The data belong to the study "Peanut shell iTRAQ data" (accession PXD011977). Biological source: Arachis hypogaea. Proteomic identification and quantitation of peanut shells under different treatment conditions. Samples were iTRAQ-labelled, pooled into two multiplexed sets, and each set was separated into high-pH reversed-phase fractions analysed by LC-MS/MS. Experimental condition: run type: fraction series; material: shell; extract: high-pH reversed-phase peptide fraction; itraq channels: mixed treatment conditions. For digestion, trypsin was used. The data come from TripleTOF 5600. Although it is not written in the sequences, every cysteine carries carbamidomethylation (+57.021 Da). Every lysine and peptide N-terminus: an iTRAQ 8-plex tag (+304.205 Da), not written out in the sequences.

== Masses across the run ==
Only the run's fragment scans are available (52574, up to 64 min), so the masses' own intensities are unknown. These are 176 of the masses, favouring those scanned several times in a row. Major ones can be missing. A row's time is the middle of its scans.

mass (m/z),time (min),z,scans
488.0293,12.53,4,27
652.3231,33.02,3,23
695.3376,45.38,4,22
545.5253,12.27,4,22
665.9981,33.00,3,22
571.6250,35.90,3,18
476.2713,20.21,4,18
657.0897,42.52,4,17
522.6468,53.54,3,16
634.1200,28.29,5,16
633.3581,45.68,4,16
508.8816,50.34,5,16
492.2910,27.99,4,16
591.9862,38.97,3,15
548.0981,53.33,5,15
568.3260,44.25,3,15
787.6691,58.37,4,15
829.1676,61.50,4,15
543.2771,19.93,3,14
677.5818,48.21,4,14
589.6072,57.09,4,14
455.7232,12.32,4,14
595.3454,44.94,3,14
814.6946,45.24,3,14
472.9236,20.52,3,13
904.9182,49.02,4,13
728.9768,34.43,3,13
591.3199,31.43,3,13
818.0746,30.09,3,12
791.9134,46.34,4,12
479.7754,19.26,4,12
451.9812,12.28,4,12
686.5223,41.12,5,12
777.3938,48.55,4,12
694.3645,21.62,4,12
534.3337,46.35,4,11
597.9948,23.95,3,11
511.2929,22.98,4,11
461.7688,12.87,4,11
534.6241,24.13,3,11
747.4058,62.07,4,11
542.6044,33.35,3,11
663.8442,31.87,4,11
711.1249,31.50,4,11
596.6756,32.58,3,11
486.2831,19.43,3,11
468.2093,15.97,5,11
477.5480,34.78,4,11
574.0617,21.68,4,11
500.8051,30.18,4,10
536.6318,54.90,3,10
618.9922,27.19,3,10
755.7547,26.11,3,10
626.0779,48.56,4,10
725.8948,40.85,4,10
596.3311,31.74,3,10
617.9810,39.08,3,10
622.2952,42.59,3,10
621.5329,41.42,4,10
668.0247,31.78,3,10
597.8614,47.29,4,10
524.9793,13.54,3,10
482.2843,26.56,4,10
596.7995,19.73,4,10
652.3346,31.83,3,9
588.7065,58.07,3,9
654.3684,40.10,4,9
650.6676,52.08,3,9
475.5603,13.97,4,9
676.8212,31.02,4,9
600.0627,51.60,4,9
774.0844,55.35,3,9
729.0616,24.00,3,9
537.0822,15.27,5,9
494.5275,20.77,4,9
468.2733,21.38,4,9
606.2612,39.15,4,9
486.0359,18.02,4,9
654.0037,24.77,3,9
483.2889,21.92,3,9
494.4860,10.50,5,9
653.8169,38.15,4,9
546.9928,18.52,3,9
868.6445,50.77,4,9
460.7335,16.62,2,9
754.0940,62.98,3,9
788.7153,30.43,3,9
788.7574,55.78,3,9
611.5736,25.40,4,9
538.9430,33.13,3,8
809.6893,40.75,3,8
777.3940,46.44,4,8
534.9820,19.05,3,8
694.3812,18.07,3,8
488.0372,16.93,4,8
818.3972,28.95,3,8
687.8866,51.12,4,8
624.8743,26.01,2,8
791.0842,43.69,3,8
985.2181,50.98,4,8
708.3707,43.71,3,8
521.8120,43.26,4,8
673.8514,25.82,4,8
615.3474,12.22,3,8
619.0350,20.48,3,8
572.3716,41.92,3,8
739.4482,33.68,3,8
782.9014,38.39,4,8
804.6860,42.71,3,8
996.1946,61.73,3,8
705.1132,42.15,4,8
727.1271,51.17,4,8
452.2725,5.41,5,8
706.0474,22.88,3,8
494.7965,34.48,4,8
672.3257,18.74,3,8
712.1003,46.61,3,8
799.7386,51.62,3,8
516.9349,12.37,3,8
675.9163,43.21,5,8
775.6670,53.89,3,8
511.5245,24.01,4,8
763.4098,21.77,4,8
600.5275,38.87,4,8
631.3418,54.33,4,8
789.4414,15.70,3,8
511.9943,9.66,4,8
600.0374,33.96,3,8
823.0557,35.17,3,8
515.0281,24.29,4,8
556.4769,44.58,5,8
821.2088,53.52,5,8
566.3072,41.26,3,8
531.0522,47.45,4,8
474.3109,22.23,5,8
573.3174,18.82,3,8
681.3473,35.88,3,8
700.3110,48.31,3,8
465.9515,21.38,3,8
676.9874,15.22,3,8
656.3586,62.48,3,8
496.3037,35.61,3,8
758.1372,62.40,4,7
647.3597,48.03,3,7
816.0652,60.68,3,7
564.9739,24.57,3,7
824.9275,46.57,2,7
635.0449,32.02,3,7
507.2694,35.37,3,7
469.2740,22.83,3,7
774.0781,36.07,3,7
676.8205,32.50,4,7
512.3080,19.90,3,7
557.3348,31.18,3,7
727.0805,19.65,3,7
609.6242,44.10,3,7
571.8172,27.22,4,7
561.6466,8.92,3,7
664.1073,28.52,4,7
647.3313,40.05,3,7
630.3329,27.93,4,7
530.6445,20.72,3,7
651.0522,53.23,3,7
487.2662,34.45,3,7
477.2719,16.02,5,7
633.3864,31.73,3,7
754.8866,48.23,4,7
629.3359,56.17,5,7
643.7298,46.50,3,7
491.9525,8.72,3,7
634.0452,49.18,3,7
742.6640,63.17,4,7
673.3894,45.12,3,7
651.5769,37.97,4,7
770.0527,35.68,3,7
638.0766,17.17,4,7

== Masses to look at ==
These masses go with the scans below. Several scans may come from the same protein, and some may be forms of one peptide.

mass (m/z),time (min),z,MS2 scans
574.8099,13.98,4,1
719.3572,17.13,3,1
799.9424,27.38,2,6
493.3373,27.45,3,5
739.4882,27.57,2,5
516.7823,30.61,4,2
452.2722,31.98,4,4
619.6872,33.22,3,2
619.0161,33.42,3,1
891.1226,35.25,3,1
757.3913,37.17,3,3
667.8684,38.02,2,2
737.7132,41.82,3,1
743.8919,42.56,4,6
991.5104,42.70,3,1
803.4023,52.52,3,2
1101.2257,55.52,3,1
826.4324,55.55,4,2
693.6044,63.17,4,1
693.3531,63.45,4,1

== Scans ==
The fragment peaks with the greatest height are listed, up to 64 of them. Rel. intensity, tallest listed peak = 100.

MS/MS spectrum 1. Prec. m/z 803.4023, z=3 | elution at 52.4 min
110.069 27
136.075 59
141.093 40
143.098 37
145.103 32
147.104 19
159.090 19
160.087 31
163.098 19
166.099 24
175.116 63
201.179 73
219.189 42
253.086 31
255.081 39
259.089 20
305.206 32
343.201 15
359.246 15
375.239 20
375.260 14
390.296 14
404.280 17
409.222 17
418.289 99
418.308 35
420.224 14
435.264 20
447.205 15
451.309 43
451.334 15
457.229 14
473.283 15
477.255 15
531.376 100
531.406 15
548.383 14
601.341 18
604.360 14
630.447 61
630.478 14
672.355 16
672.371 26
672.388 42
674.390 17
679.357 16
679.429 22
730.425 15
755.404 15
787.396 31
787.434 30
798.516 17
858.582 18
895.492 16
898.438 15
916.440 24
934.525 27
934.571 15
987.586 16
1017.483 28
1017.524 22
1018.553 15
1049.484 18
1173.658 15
Peaks accounted for: b2 at 531.376; b1 at 418.289; y1 at 175.116; b3 at 630.447; y7 at 787.396; y9 at 1017.483; y6 at 672.371; y8 at 916.440; y5 at 601.341; b6 at 987.586; y8-H2O at 898.438; b8 at 1173.658; y3 at 359.246; y4 at 473.283; a1 at 390.296
Peptide call: IIVLDEADSMTEDAQNALR
Match probability: 0.99
From: AAA+ ATPase domain-containing protein (Ahy_A07g033764, A0A445CA11)

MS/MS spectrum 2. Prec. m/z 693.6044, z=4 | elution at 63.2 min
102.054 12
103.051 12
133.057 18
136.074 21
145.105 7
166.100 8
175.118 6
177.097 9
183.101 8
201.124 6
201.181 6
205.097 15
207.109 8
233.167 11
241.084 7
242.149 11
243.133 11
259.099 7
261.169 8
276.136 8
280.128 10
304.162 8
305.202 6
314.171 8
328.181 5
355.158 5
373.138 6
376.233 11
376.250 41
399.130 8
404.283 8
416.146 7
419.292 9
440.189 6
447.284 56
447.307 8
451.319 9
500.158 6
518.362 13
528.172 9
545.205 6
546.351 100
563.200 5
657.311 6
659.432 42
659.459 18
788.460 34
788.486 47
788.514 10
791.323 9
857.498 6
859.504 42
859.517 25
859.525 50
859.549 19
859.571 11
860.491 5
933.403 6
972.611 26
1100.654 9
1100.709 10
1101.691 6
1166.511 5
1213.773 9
Peaks accounted for: b3 at 546.351; b2 at 447.284; b5 at 788.486; b4 at 659.432; b1 at 376.250; b7 at 972.611; b6 at 859.517; internal-GF at 205.097; a3 at 518.362; immonium E at 102.054; internal-LQ at 242.149; internal-IE at 243.133; y3 at 280.128; b8 at 1100.654; a2 at 419.292; internal-IEA at 314.171
Peptide call: AAVIEALQLFN(deam)GNEEQAAGFLFGG
Match probability: 0.55
Alternative assignments: AAVIEALQLFNGNEEQAAGFLFGG isolated at M+1 (0.20); AAVIEALQLFNGN(deam)EEQAAGFLFGG (0.10); another sequence or form (0.15)
Either deamidation, or the instrument picked a heavier isotope.
From: DNA damage-inducible protein 1 (Ahy_B01g051988, A0A445AN92)

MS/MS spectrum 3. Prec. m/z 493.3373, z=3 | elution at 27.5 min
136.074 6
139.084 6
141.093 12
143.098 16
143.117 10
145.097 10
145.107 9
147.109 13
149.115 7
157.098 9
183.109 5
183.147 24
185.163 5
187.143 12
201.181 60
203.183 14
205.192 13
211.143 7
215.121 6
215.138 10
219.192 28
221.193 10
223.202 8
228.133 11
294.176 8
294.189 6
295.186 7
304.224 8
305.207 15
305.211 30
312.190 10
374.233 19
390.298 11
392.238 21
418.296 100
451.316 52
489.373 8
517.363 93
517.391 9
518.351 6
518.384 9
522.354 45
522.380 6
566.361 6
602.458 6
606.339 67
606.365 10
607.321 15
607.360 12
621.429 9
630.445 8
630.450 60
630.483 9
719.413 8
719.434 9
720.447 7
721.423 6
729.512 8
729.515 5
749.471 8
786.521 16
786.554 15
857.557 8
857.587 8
Peaks accounted for: b1 at 418.296; b2 at 517.363; b3 at 630.450; y1 at 451.316; y2 at 522.354; tag ion at 305.211; a1 at 390.298; internal-VGA at 228.133; y3 at 621.429; a2 at 489.373; b6 at 857.587; y5 at 749.471; a3 at 602.458; b4 at 729.515
Peptide call: LVLVGAVAK
Match probability: 0.99
From: mannitol dehydrogenase (Ahy_Scaffold1g107482, A0A444WW01)

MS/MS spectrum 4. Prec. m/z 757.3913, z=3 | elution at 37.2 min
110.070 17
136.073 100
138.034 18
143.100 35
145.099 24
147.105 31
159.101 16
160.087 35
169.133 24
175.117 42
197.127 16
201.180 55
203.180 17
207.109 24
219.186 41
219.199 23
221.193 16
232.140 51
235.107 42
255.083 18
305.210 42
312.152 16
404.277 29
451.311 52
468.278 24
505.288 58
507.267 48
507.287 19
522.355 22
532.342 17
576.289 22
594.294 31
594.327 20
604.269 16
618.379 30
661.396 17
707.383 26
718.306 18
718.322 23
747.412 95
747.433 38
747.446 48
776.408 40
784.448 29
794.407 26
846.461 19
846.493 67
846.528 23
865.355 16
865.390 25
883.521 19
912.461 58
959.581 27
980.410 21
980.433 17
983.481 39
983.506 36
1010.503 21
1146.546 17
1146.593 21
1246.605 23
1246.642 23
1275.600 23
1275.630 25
Peaks accounted for: immonium Y at 136.073; b4 at 747.412; b5 at 846.493; b2 at 505.288; tag ion at 305.210; y1 at 175.117; b3 at 618.379; b6 at 959.581; y11-CH4SO at 1246.605
Peptide call: AEIEVIPVDYINTAM(ox)DR isolated at M+1
Match probability: 0.40
Alternative assignments: another sequence or form (0.60)
From: mannitol dehydrogenase (Ahy_Scaffold1g107482, A0A444WW01), if the peptide is right

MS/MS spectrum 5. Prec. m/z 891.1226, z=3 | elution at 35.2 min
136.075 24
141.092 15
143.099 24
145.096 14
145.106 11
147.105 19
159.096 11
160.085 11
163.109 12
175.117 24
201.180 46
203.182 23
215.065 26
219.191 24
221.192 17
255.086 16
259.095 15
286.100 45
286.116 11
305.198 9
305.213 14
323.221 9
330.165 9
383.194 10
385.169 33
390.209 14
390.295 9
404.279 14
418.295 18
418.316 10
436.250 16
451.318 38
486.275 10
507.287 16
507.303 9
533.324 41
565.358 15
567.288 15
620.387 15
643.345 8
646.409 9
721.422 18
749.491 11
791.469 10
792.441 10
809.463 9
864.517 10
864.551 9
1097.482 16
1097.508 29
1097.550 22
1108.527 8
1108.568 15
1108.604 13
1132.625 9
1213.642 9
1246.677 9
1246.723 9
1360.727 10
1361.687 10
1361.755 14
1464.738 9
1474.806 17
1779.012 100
Peaks accounted for: y1 at 451.318; b4 at 721.422; b1 at 436.250; b2 at 507.287; b8 at 1108.568; y2 at 565.358; tag ion at 305.213; y4 at 749.491; y5 at 864.517; b11 at 1464.738
Peptide call: MAITASNDLNEETIDALNK
Match probability: 0.90
From: Nicotinate phosphoribosyltransferase (Ahy_A01g003656, A0A445ETV9)

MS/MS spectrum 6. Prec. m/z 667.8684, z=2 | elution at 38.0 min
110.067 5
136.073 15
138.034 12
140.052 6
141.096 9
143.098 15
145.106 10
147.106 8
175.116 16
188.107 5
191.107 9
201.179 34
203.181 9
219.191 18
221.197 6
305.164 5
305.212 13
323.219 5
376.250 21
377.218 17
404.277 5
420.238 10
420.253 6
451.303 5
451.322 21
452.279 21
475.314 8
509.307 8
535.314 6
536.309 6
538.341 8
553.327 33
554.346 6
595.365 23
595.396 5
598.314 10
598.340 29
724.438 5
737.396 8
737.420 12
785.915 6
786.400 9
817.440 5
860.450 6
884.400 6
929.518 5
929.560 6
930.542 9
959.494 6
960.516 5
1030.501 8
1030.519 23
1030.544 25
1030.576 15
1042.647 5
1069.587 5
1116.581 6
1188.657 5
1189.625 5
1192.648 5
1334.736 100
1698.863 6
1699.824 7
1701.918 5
Peaks accounted for: parent at 1334.736; y4 at 598.340; b1 at 376.250; y1 at 175.116; immonium Y at 136.073; tag ion at 305.212; b4 at 737.420; b2 at 475.314; y7 at 959.494; y2-NH3 at 305.164
Peptide call: AVFDLYFR
Match probability: 0.90
From: Nicotinate phosphoribosyltransferase (Ahy_A01g003656, A0A445ETV9)

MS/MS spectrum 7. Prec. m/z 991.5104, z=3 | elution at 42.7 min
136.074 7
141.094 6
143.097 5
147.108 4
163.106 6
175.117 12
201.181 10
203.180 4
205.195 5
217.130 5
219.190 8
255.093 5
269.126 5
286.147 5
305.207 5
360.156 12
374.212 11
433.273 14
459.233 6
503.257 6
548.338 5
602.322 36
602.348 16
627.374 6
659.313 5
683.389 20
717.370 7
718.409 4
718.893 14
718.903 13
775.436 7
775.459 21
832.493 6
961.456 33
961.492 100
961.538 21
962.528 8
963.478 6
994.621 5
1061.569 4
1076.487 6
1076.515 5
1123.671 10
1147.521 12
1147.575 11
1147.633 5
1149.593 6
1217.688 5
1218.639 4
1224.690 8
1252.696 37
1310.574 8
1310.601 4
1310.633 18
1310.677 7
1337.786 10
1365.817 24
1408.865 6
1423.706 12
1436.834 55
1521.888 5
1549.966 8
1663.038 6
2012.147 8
Peaks accounted for: b7 at 1436.834; b5 at 1252.696; y5 at 602.322; y8 at 961.456; b8++ at 775.459; b6++ at 683.389; b1 at 433.273; b7++ at 718.903; internal-DPF at 360.156; y1 at 175.117; y10 at 1147.521; y12 at 1423.706; y3 at 374.212; b4 at 1123.671; b12 at 2012.147; immonium Y at 136.074; y4 at 503.257; y9 at 1076.487; y2-NH3 at 286.147; b3 at 994.621; y11 at 1310.601
Peptide call: QKEEELALLYADPFDVEAQR
Match probability: 0.99
From: DNA damage-inducible protein 1 (Ahy_B01g051988, A0A445AN92)

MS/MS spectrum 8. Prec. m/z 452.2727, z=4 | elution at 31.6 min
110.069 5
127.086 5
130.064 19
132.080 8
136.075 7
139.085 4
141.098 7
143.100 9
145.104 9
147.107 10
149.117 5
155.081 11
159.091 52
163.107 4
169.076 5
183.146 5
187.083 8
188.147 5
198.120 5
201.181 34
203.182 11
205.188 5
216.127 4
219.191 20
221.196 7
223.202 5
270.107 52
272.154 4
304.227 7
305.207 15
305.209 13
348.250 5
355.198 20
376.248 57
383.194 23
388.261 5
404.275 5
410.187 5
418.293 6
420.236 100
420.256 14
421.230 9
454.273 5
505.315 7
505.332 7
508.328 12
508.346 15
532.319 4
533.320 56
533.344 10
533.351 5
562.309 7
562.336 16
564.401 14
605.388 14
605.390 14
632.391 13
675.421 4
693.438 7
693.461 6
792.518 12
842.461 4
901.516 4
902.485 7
Peaks accounted for: b1 at 420.236; b2 at 533.320; internal-PGD at 270.107; y2 at 564.401; tag ion at 305.209; b3 at 632.391; y4 at 792.518; a2 at 505.332; y3 at 693.438; y3-H2O at 675.421
Peptide call: DLVPGDIVELK
Match probability: 0.99
From: P-type Ca(2+) transporter (Ahy_A06g026061, A0A445CJB1)

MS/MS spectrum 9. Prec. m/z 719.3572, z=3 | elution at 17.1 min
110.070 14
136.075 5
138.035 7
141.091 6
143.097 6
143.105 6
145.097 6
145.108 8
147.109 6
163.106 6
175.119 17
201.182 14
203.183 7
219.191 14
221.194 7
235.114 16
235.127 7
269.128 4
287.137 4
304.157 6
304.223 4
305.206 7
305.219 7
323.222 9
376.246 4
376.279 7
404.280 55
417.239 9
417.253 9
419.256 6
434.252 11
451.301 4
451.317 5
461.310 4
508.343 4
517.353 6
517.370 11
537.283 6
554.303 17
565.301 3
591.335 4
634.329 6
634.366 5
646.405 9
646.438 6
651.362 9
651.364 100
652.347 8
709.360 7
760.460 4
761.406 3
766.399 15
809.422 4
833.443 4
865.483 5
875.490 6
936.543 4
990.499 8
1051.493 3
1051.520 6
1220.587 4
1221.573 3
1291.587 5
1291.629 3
Peaks accounted for: b1 at 404.280; y1 at 175.119; y4 at 554.303; y6 at 766.399; immonium H at 110.070; b2 at 517.370; y3 at 417.239; y5 at 651.362; b3 at 646.405; b6 at 990.499; a1 at 376.279; y4-NH3 at 537.283; y9 at 1051.520; y2 at 304.157; y5-NH3 at 634.329; b5 at 875.490; b9 at 1291.587; y2-NH3 at 287.137; b4 at 760.460
Peptide call: VLENDDDDAVDPHLER
Match probability: 0.99
From: FACT complex subunit SSRP1 (Ahy_B10g105445, A0A444X808)

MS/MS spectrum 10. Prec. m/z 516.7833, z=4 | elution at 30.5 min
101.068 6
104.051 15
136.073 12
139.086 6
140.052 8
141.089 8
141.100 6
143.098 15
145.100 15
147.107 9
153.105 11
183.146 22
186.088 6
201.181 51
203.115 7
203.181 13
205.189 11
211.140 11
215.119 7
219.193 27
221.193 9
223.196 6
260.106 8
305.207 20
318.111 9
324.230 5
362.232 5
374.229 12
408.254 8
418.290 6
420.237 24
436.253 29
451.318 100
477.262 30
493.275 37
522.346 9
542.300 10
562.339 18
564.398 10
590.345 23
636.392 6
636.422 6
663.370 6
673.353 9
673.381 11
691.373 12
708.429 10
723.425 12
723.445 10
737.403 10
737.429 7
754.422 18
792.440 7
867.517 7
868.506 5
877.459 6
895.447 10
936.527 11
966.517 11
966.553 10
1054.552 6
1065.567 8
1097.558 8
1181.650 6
Peaks accounted for: y1 at 451.318; b2 at 493.275; b1 at 436.253; a3 at 562.339; immonium M at 104.051; b4 at 691.373; y4 at 723.425; b7 at 966.517; b6 at 895.447; b4-H2O at 673.353; internal-GAM at 260.106; b8 at 1097.558; a1 at 408.254; y3 at 636.392; b6-H2O at 877.459
Peptide call: MGPTFGAMMISGQK
Match probability: 0.99
From: Thiamine thiazole synthase, chloroplastic (THI1, A0A445D891)

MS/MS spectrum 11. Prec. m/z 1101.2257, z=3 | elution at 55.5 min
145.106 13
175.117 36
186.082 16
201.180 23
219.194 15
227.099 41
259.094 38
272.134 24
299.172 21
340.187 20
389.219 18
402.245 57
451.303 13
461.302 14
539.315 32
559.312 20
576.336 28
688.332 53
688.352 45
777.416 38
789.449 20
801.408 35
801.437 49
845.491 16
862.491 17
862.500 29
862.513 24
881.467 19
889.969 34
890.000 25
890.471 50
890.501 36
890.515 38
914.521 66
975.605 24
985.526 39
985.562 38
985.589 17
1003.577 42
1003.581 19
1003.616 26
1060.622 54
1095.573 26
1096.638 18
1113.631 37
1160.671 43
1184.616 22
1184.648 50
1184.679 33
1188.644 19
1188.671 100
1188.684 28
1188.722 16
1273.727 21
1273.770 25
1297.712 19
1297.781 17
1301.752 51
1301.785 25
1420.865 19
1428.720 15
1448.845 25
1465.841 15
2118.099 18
Peaks accounted for: b8 at 1188.671; y8 at 914.521; y3 at 402.245; b7 at 1060.622; y6 at 688.332; b9 at 1301.752; b13++ 13C at 890.471; y11 at 1184.648; a8 at 1160.671; y9 at 985.526; b6-H2O at 985.562; b4 at 777.416; y1 at 175.117; b5 at 890.501; y7 at 801.408; b13++ at 889.969; a5 at 862.500; b2 at 576.336; parent-NH3+++ at 1095.573; y2-NH3 at 272.134; internal-IGQ at 299.172; internal-PEL at 340.187; b2-NH3 at 559.312; y12 at 1297.712; b13-NH3++ at 881.467; b6 at 1003.581; b4++ at 389.219; b16 at 2118.099
Peptide call: RDSNLIGQLFQSDPELAQAILGNDLNR
Match probability: 0.99
From: DNA damage-inducible protein 1 (Ahy_B01g051988, A0A445AN92)

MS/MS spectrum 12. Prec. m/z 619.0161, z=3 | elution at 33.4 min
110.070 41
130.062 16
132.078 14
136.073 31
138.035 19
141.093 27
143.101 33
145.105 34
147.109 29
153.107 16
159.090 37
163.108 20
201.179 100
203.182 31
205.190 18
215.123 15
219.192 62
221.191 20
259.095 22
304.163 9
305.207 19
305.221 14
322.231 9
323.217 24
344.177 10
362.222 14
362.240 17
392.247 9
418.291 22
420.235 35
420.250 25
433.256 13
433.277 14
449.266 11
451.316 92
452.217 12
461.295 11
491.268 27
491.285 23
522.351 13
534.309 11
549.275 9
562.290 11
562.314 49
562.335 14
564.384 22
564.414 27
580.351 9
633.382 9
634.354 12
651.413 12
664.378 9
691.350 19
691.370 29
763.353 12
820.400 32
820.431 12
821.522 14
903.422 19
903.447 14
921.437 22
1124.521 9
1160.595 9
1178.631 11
Peaks accounted for: y1 at 451.316; b3 at 562.314; b1 at 420.235; b5 at 820.400; b2 at 491.268; b6 at 921.437; b4 at 691.350; tag ion at 305.207; y5 at 821.522; b6-H2O at 903.447; a3 at 534.309; internal-ETL at 344.177; a1 at 392.247
Peptide call: DAAEETLSGLLK
Match probability: 0.99
From: Exocyst complex component (Ahy_B06g080558, A0A444YID2)

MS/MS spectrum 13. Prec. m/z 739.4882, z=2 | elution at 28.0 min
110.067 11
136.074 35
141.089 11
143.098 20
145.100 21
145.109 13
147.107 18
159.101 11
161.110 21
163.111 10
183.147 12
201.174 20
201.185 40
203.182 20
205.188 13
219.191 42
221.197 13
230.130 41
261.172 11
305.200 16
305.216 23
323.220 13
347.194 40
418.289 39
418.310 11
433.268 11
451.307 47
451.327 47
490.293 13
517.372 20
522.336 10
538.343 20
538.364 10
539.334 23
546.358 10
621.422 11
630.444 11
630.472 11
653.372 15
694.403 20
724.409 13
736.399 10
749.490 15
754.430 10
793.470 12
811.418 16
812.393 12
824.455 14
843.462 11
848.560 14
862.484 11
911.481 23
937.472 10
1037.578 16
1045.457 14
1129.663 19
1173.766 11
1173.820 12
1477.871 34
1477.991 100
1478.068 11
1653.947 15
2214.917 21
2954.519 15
The same neutral mass as scan 3, in a different charge state and at about the same time. The peaks in common include that scan's b1, b2, b3, y1 and y3.
Peaks accounted for: y1 at 451.327; b1 at 418.289; tag ion at 305.216; b2 at 517.372; y5 at 749.490; y6 at 848.560; y3 at 621.422; b3 at 630.444; y8-NH3++ at 522.336
Peptide call: LVLVGAVAK
Match probability: 0.90
From: mannitol dehydrogenase (Ahy_Scaffold1g107482, A0A444WW01)

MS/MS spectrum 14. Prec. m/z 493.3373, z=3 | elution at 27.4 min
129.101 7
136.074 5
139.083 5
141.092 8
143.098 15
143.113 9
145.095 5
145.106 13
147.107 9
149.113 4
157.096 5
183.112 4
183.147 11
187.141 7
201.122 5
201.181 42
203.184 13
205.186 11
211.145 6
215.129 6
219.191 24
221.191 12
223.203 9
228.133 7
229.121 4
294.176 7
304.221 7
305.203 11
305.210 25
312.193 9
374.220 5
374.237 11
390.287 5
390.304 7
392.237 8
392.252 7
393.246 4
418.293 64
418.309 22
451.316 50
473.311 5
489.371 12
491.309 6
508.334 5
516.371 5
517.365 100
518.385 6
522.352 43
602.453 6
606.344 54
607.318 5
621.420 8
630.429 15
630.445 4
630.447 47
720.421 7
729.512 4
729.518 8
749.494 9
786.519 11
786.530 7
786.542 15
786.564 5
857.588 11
Same precursor as scan 3 and at about the same time. The peaks in common include that scan's b1, b2, b3, b4, b6, y1, y2 and y3.
Peaks accounted for: b2 at 517.365; b1 at 418.293; y1 at 451.316; b3 at 630.447; y2 at 522.352; tag ion at 305.210; b5 at 786.542; a2 at 489.371; b6 at 857.588; y5 at 749.494; y3 at 621.420; b4 at 729.518; internal-VG-CO at 129.101; internal-VGA at 228.133; a1 at 390.304; a3 at 602.453; internal-VG at 157.096
Peptide call: LVLVGAVAK
Match probability: 0.99
From: mannitol dehydrogenase (Ahy_Scaffold1g107482, A0A444WW01)

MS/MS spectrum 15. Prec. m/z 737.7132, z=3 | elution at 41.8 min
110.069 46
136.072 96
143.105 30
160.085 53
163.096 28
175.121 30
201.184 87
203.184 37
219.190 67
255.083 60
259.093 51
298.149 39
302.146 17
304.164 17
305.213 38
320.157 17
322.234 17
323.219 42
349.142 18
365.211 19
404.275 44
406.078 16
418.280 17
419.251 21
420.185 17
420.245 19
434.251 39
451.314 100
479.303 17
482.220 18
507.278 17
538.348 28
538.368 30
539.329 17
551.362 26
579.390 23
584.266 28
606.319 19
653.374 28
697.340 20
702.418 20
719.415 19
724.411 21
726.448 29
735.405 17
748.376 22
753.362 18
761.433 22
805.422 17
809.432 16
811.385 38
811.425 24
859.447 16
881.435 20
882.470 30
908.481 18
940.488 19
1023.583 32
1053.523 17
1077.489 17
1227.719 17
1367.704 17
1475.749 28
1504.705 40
Peaks accounted for: nothing assigned
Peptide call: unknown

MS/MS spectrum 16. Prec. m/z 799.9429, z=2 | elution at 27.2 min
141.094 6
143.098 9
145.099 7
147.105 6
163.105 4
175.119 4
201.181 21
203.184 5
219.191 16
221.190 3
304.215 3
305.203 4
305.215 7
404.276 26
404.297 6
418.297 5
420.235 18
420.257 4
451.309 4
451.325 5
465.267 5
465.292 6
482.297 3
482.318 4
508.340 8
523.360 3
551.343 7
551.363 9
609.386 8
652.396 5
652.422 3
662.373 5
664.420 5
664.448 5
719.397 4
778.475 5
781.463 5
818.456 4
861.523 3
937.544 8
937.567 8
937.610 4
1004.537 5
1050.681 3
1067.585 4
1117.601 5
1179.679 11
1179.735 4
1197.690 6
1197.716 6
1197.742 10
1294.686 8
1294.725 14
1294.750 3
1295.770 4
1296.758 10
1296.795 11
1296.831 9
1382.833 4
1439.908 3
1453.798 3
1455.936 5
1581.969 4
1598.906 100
Peaks accounted for: parent at 1598.906; b1 at 420.235; y11 at 1179.679; y9 at 937.544; tag ion at 305.215; y4-NH3 at 465.292; b3 at 662.373; y7 at 781.463; b8 at 1117.601; b7 at 1004.537; b5 at 818.456; y1 at 175.119; b4 at 719.397; y4 at 482.318; y6 at 652.422
Peptide call: DLEGVEGLPPLR
Match probability: 0.90
From: V-type proton ATPase subunit S1/VOA1 transmembrane domain-containing protein (Ahy_B03g067646, A0A445A7D3)

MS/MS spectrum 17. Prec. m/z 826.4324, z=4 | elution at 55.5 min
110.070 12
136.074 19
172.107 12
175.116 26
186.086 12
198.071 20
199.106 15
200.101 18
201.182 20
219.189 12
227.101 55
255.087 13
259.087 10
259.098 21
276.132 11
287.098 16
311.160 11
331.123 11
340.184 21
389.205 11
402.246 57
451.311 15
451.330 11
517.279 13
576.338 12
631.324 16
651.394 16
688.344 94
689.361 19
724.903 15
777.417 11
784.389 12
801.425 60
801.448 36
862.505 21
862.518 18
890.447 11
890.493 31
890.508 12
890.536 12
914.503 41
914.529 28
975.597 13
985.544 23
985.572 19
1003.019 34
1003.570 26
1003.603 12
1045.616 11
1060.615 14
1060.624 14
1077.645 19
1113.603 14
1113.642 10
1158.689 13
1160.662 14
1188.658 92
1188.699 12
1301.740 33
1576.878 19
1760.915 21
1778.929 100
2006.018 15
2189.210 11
Peaks accounted for: b13 at 1778.929; y6 at 688.344; b8 at 1188.658; y7 at 801.425; y3 at 402.246; internal-PE at 227.101; y8 at 914.503; b15++ at 1003.019; b9 at 1301.740; b5 at 890.493; y1 at 175.116; b6 at 1003.570; y9 at 985.544; a5 at 862.505; b13-H2O at 1760.915; b6-H2O at 985.572; b11 at 1576.878; internal-AQ at 200.101; y5 at 631.324; internal-GND at 287.098; internal-PE-CO at 199.106; b10++ at 724.903; b7 at 1060.615; a8 at 1160.662; y10 at 1113.603; y4 at 517.279; internal-AQ-CO at 172.107; b2 at 576.338; internal-GQ at 186.086; y7-NH3 at 784.389; internal-FQ at 276.132; b4++ at 389.205; b4 at 777.417; internal-QSD at 331.123
Peptide call: RDSNLIGQLFQSDPELAQAILGNDLNR isolated at M+1
Match probability: 0.99
From: DNA damage-inducible protein 1 (Ahy_B01g051988, A0A445AN92)

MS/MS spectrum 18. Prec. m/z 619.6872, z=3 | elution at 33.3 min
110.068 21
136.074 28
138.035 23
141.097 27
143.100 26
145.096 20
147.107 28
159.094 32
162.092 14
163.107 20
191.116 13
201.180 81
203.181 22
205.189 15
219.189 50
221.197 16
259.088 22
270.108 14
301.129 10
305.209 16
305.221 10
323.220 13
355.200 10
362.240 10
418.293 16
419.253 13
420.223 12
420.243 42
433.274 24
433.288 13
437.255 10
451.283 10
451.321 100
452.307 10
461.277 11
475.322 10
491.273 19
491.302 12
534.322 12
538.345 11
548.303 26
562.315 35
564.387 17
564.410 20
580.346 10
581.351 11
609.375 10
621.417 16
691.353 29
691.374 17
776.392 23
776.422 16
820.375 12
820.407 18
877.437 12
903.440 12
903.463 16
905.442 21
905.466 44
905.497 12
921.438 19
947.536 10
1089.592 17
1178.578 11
Peaks accounted for: y1 at 451.321; b1 at 420.243; b3 at 562.315; b4 at 691.353; y2 at 564.410; b2 at 491.273; b6 at 921.438; b5 at 820.407; b6-H2O at 903.440; a3 at 534.322; b9 at 1178.578
Peptide call: DAAEETLSGLLK isolated at M+2
Match probability: 0.99
From: Exocyst complex component (Ahy_B06g080558, A0A444YID2)

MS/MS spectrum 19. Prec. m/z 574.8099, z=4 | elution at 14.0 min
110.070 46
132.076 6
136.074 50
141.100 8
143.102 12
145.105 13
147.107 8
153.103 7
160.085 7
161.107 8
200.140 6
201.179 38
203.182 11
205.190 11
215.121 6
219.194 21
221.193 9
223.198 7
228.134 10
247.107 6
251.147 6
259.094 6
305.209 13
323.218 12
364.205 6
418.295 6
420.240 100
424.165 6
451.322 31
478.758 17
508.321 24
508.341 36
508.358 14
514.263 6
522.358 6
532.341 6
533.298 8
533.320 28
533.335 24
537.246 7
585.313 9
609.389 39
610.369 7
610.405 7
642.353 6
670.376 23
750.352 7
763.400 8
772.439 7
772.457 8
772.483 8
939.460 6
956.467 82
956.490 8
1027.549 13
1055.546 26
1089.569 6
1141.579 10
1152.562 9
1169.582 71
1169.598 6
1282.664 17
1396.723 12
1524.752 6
Peaks accounted for: b1 at 420.240; b6 at 956.467; b8 at 1169.582; immonium Y at 136.074; immonium H at 110.070; y3 at 609.389; y2 at 508.341; y1 at 451.322; b2 at 533.320; b7 at 1055.546; b3 at 670.376; b9 at 1282.664; a7 at 1027.549; b10 at 1396.723; internal-NL at 228.134; b8-NH3 at 1152.562; y4 at 772.457; b6-NH3 at 939.460; b4++ at 364.205; internal-NL-CO at 200.140; b11 at 1524.752
Peptide call: DIHGNDVNLNQYTGK
Match probability: 0.99
From: Glutathione peroxidase (Ahy_A03g010788, A0A445DNI0)

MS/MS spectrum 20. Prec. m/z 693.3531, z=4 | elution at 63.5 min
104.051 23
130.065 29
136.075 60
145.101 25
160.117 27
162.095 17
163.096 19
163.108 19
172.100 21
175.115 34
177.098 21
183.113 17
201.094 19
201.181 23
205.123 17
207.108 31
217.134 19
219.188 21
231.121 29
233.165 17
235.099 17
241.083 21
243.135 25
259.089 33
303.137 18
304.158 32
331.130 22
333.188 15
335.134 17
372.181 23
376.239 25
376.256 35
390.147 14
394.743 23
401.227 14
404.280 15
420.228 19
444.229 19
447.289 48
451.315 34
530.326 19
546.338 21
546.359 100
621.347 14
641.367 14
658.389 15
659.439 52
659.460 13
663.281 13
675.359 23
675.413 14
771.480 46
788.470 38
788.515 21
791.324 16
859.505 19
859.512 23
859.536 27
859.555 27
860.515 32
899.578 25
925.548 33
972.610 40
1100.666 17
Peaks accounted for: b3 at 546.359; b4 at 659.439; b2 at 447.289; b7 at 972.610; b5 at 788.470; b1 at 376.256; b6 at 859.512; b8 at 1100.666
Peptide call: AAVIEALQLFNGNEEQAAGFLFGG
Match probability: 0.90
From: DNA damage-inducible protein 1 (Ahy_B01g051988, A0A445AN92)

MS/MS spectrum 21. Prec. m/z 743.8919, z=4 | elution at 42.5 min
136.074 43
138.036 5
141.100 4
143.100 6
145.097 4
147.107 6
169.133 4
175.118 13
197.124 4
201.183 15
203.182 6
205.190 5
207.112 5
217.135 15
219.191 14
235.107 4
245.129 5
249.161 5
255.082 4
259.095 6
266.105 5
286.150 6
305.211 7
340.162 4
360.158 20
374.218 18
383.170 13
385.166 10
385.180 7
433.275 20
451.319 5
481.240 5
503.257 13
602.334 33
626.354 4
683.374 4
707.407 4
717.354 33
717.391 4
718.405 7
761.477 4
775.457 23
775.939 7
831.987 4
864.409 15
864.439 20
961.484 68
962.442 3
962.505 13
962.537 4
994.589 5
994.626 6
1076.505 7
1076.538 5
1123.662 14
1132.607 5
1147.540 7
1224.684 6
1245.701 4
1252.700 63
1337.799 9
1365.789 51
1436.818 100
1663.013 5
The same neutral mass as scan 7, in a different charge state and at about the same time. Recurring here: scan 7's b7, b8++, y1, y3, y4, y5, y9 and y10.
Peaks accounted for: b7 at 1436.818; y8 at 961.484; b5 at 1252.700; b6 at 1365.789; immonium Y at 136.074; y5 at 602.334; y6 at 717.354; b8++ at 775.457; internal-DPF at 360.158; b1 at 433.275; y3 at 374.218; y7 at 864.409; internal-PF-CO at 217.135; b4 at 1123.662; y1 at 175.118; y4 at 503.257; a6 at 1337.799; tag ion at 305.211; y9 at 1076.505; y10 at 1147.540; y2-NH3 at 286.150; internal-EE at 259.095; b3 at 994.626; b9 at 1663.013; internal-YA-CO at 207.112; y8++ at 481.240; internal-PF at 245.129; internal-YA at 235.107; b9++ at 831.987
Peptide call: QKEEELALLYADPFDVEAQR
Match probability: 0.99
From: DNA damage-inducible protein 1 (Ahy_B01g051988, A0A445AN92)

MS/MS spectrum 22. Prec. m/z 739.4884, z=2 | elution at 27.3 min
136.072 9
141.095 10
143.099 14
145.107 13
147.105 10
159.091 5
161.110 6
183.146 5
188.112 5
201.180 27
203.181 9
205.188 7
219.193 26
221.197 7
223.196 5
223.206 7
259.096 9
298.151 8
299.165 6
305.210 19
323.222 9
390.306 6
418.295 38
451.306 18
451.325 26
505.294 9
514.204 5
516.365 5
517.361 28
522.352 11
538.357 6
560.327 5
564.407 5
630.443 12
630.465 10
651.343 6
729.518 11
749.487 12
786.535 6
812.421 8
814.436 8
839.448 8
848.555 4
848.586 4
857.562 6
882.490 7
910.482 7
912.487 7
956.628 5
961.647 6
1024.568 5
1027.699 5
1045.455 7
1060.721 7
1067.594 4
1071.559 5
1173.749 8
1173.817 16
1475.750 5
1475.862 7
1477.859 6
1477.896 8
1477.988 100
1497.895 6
The same precursor as scan 13. Shared peaks include that scan's b1, b2, b3, y1, y5 and y6.
Peaks accounted for: parent at 1477.988; b1 at 418.295; b2 at 517.361; y1 at 451.325; tag ion at 305.210; y5 at 749.487; b3 at 630.443; b4 at 729.518; y2 at 522.352; y8 at 1060.721; b5 at 786.535; a1 at 390.306; y7 at 961.647; b6 at 857.562; b7 at 956.628; b8 at 1027.699; y6 at 848.555
Peptide call: LVLVGAVAK
Match probability: 0.99
From: mannitol dehydrogenase (Ahy_Scaffold1g107482, A0A444WW01)

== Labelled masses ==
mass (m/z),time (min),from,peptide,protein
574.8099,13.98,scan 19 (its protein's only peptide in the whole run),DIHGNDVNLNQYTGK,Glutathione peroxidase (A0A445DNI0) (rests on one peptide)
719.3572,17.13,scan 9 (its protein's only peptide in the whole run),VLENDDDDAVDPHLER,FACT complex subunit SSRP1 (A0A444X808) (rests on one peptide)
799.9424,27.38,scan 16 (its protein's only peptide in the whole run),DLEGVEGLPPLR,V-type proton ATPase subunit S1/VOA1 transmembrane domain-containing protein (A0A445A7D3) (rests on one peptide)
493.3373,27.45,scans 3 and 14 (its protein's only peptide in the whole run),LVLVGAVAK,mannitol dehydrogenase (A0A444WW01) (rests on one peptide)
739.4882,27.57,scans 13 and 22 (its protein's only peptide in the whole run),LVLVGAVAK,mannitol dehydrogenase (A0A444WW01) (rests on one peptide)
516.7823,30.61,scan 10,MGPTFGAMMISGQK,THI1
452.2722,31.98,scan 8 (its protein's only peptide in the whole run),DLVPGDIVELK,P-type Ca(2+) transporter (A0A445CJB1) (rests on one peptide)
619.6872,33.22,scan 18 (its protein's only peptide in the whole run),DAAEETLSGLLK isolated at M+2,Exocyst complex component (A0A444YID2) (rests on one peptide)
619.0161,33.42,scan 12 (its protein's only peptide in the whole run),DAAEETLSGLLK,Exocyst complex component (A0A444YID2) (rests on one peptide)
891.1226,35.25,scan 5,MAITASNDLNEETIDALNK,Nicotinate phosphoribosyltransferase (A0A445ETV9)
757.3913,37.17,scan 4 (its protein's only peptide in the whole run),AEIEVIPVDYINTAM(ox)DR isolated at M+1 (only a guess),"mannitol dehydrogenase (A0A444WW01), if the peptide is right (rests on one peptide)"
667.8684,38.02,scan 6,AVFDLYFR,Nicotinate phosphoribosyltransferase (A0A445ETV9)
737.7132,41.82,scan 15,unknown,-
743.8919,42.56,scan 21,QKEEELALLYADPFDVEAQR,DNA damage-inducible protein 1 (A0A445AN92)
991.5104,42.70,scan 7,QKEEELALLYADPFDVEAQR,DNA damage-inducible protein 1 (A0A445AN92)
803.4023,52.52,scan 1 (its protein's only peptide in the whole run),IIVLDEADSMTEDAQNALR,AAA+ ATPase domain-containing protein (A0A445CA11) (rests on one peptide)
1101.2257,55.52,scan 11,RDSNLIGQLFQSDPELAQAILGNDLNR,DNA damage-inducible protein 1 (A0A445AN92)
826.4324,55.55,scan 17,RDSNLIGQLFQSDPELAQAILGNDLNR isolated at M+1,DNA damage-inducible protein 1 (A0A445AN92)
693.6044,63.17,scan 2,AAVIEALQLFN(deam)GNEEQAAGFLFGG (uncertain),DNA damage-inducible protein 1 (A0A445AN92)
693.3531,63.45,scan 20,AAVIEALQLFNGNEEQAAGFLFGG,DNA damage-inducible protein 1 (A0A445AN92)

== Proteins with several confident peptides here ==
- Scans 2, 7, 11, 17, 20 and 21: 3 peptides of DNA damage-inducible protein 1 (Ahy_B01g051988, A0A445AN92). These scans cover residues 111-137, 155-174 and 390-413 of its 413 residues.
- Scans 5 and 6: 2 peptides of Nicotinate phosphoribosyltransferase (Ahy_A01g003656, A0A445ETV9). These scans cover residues 45-52 and 358-376 of its 578 residues.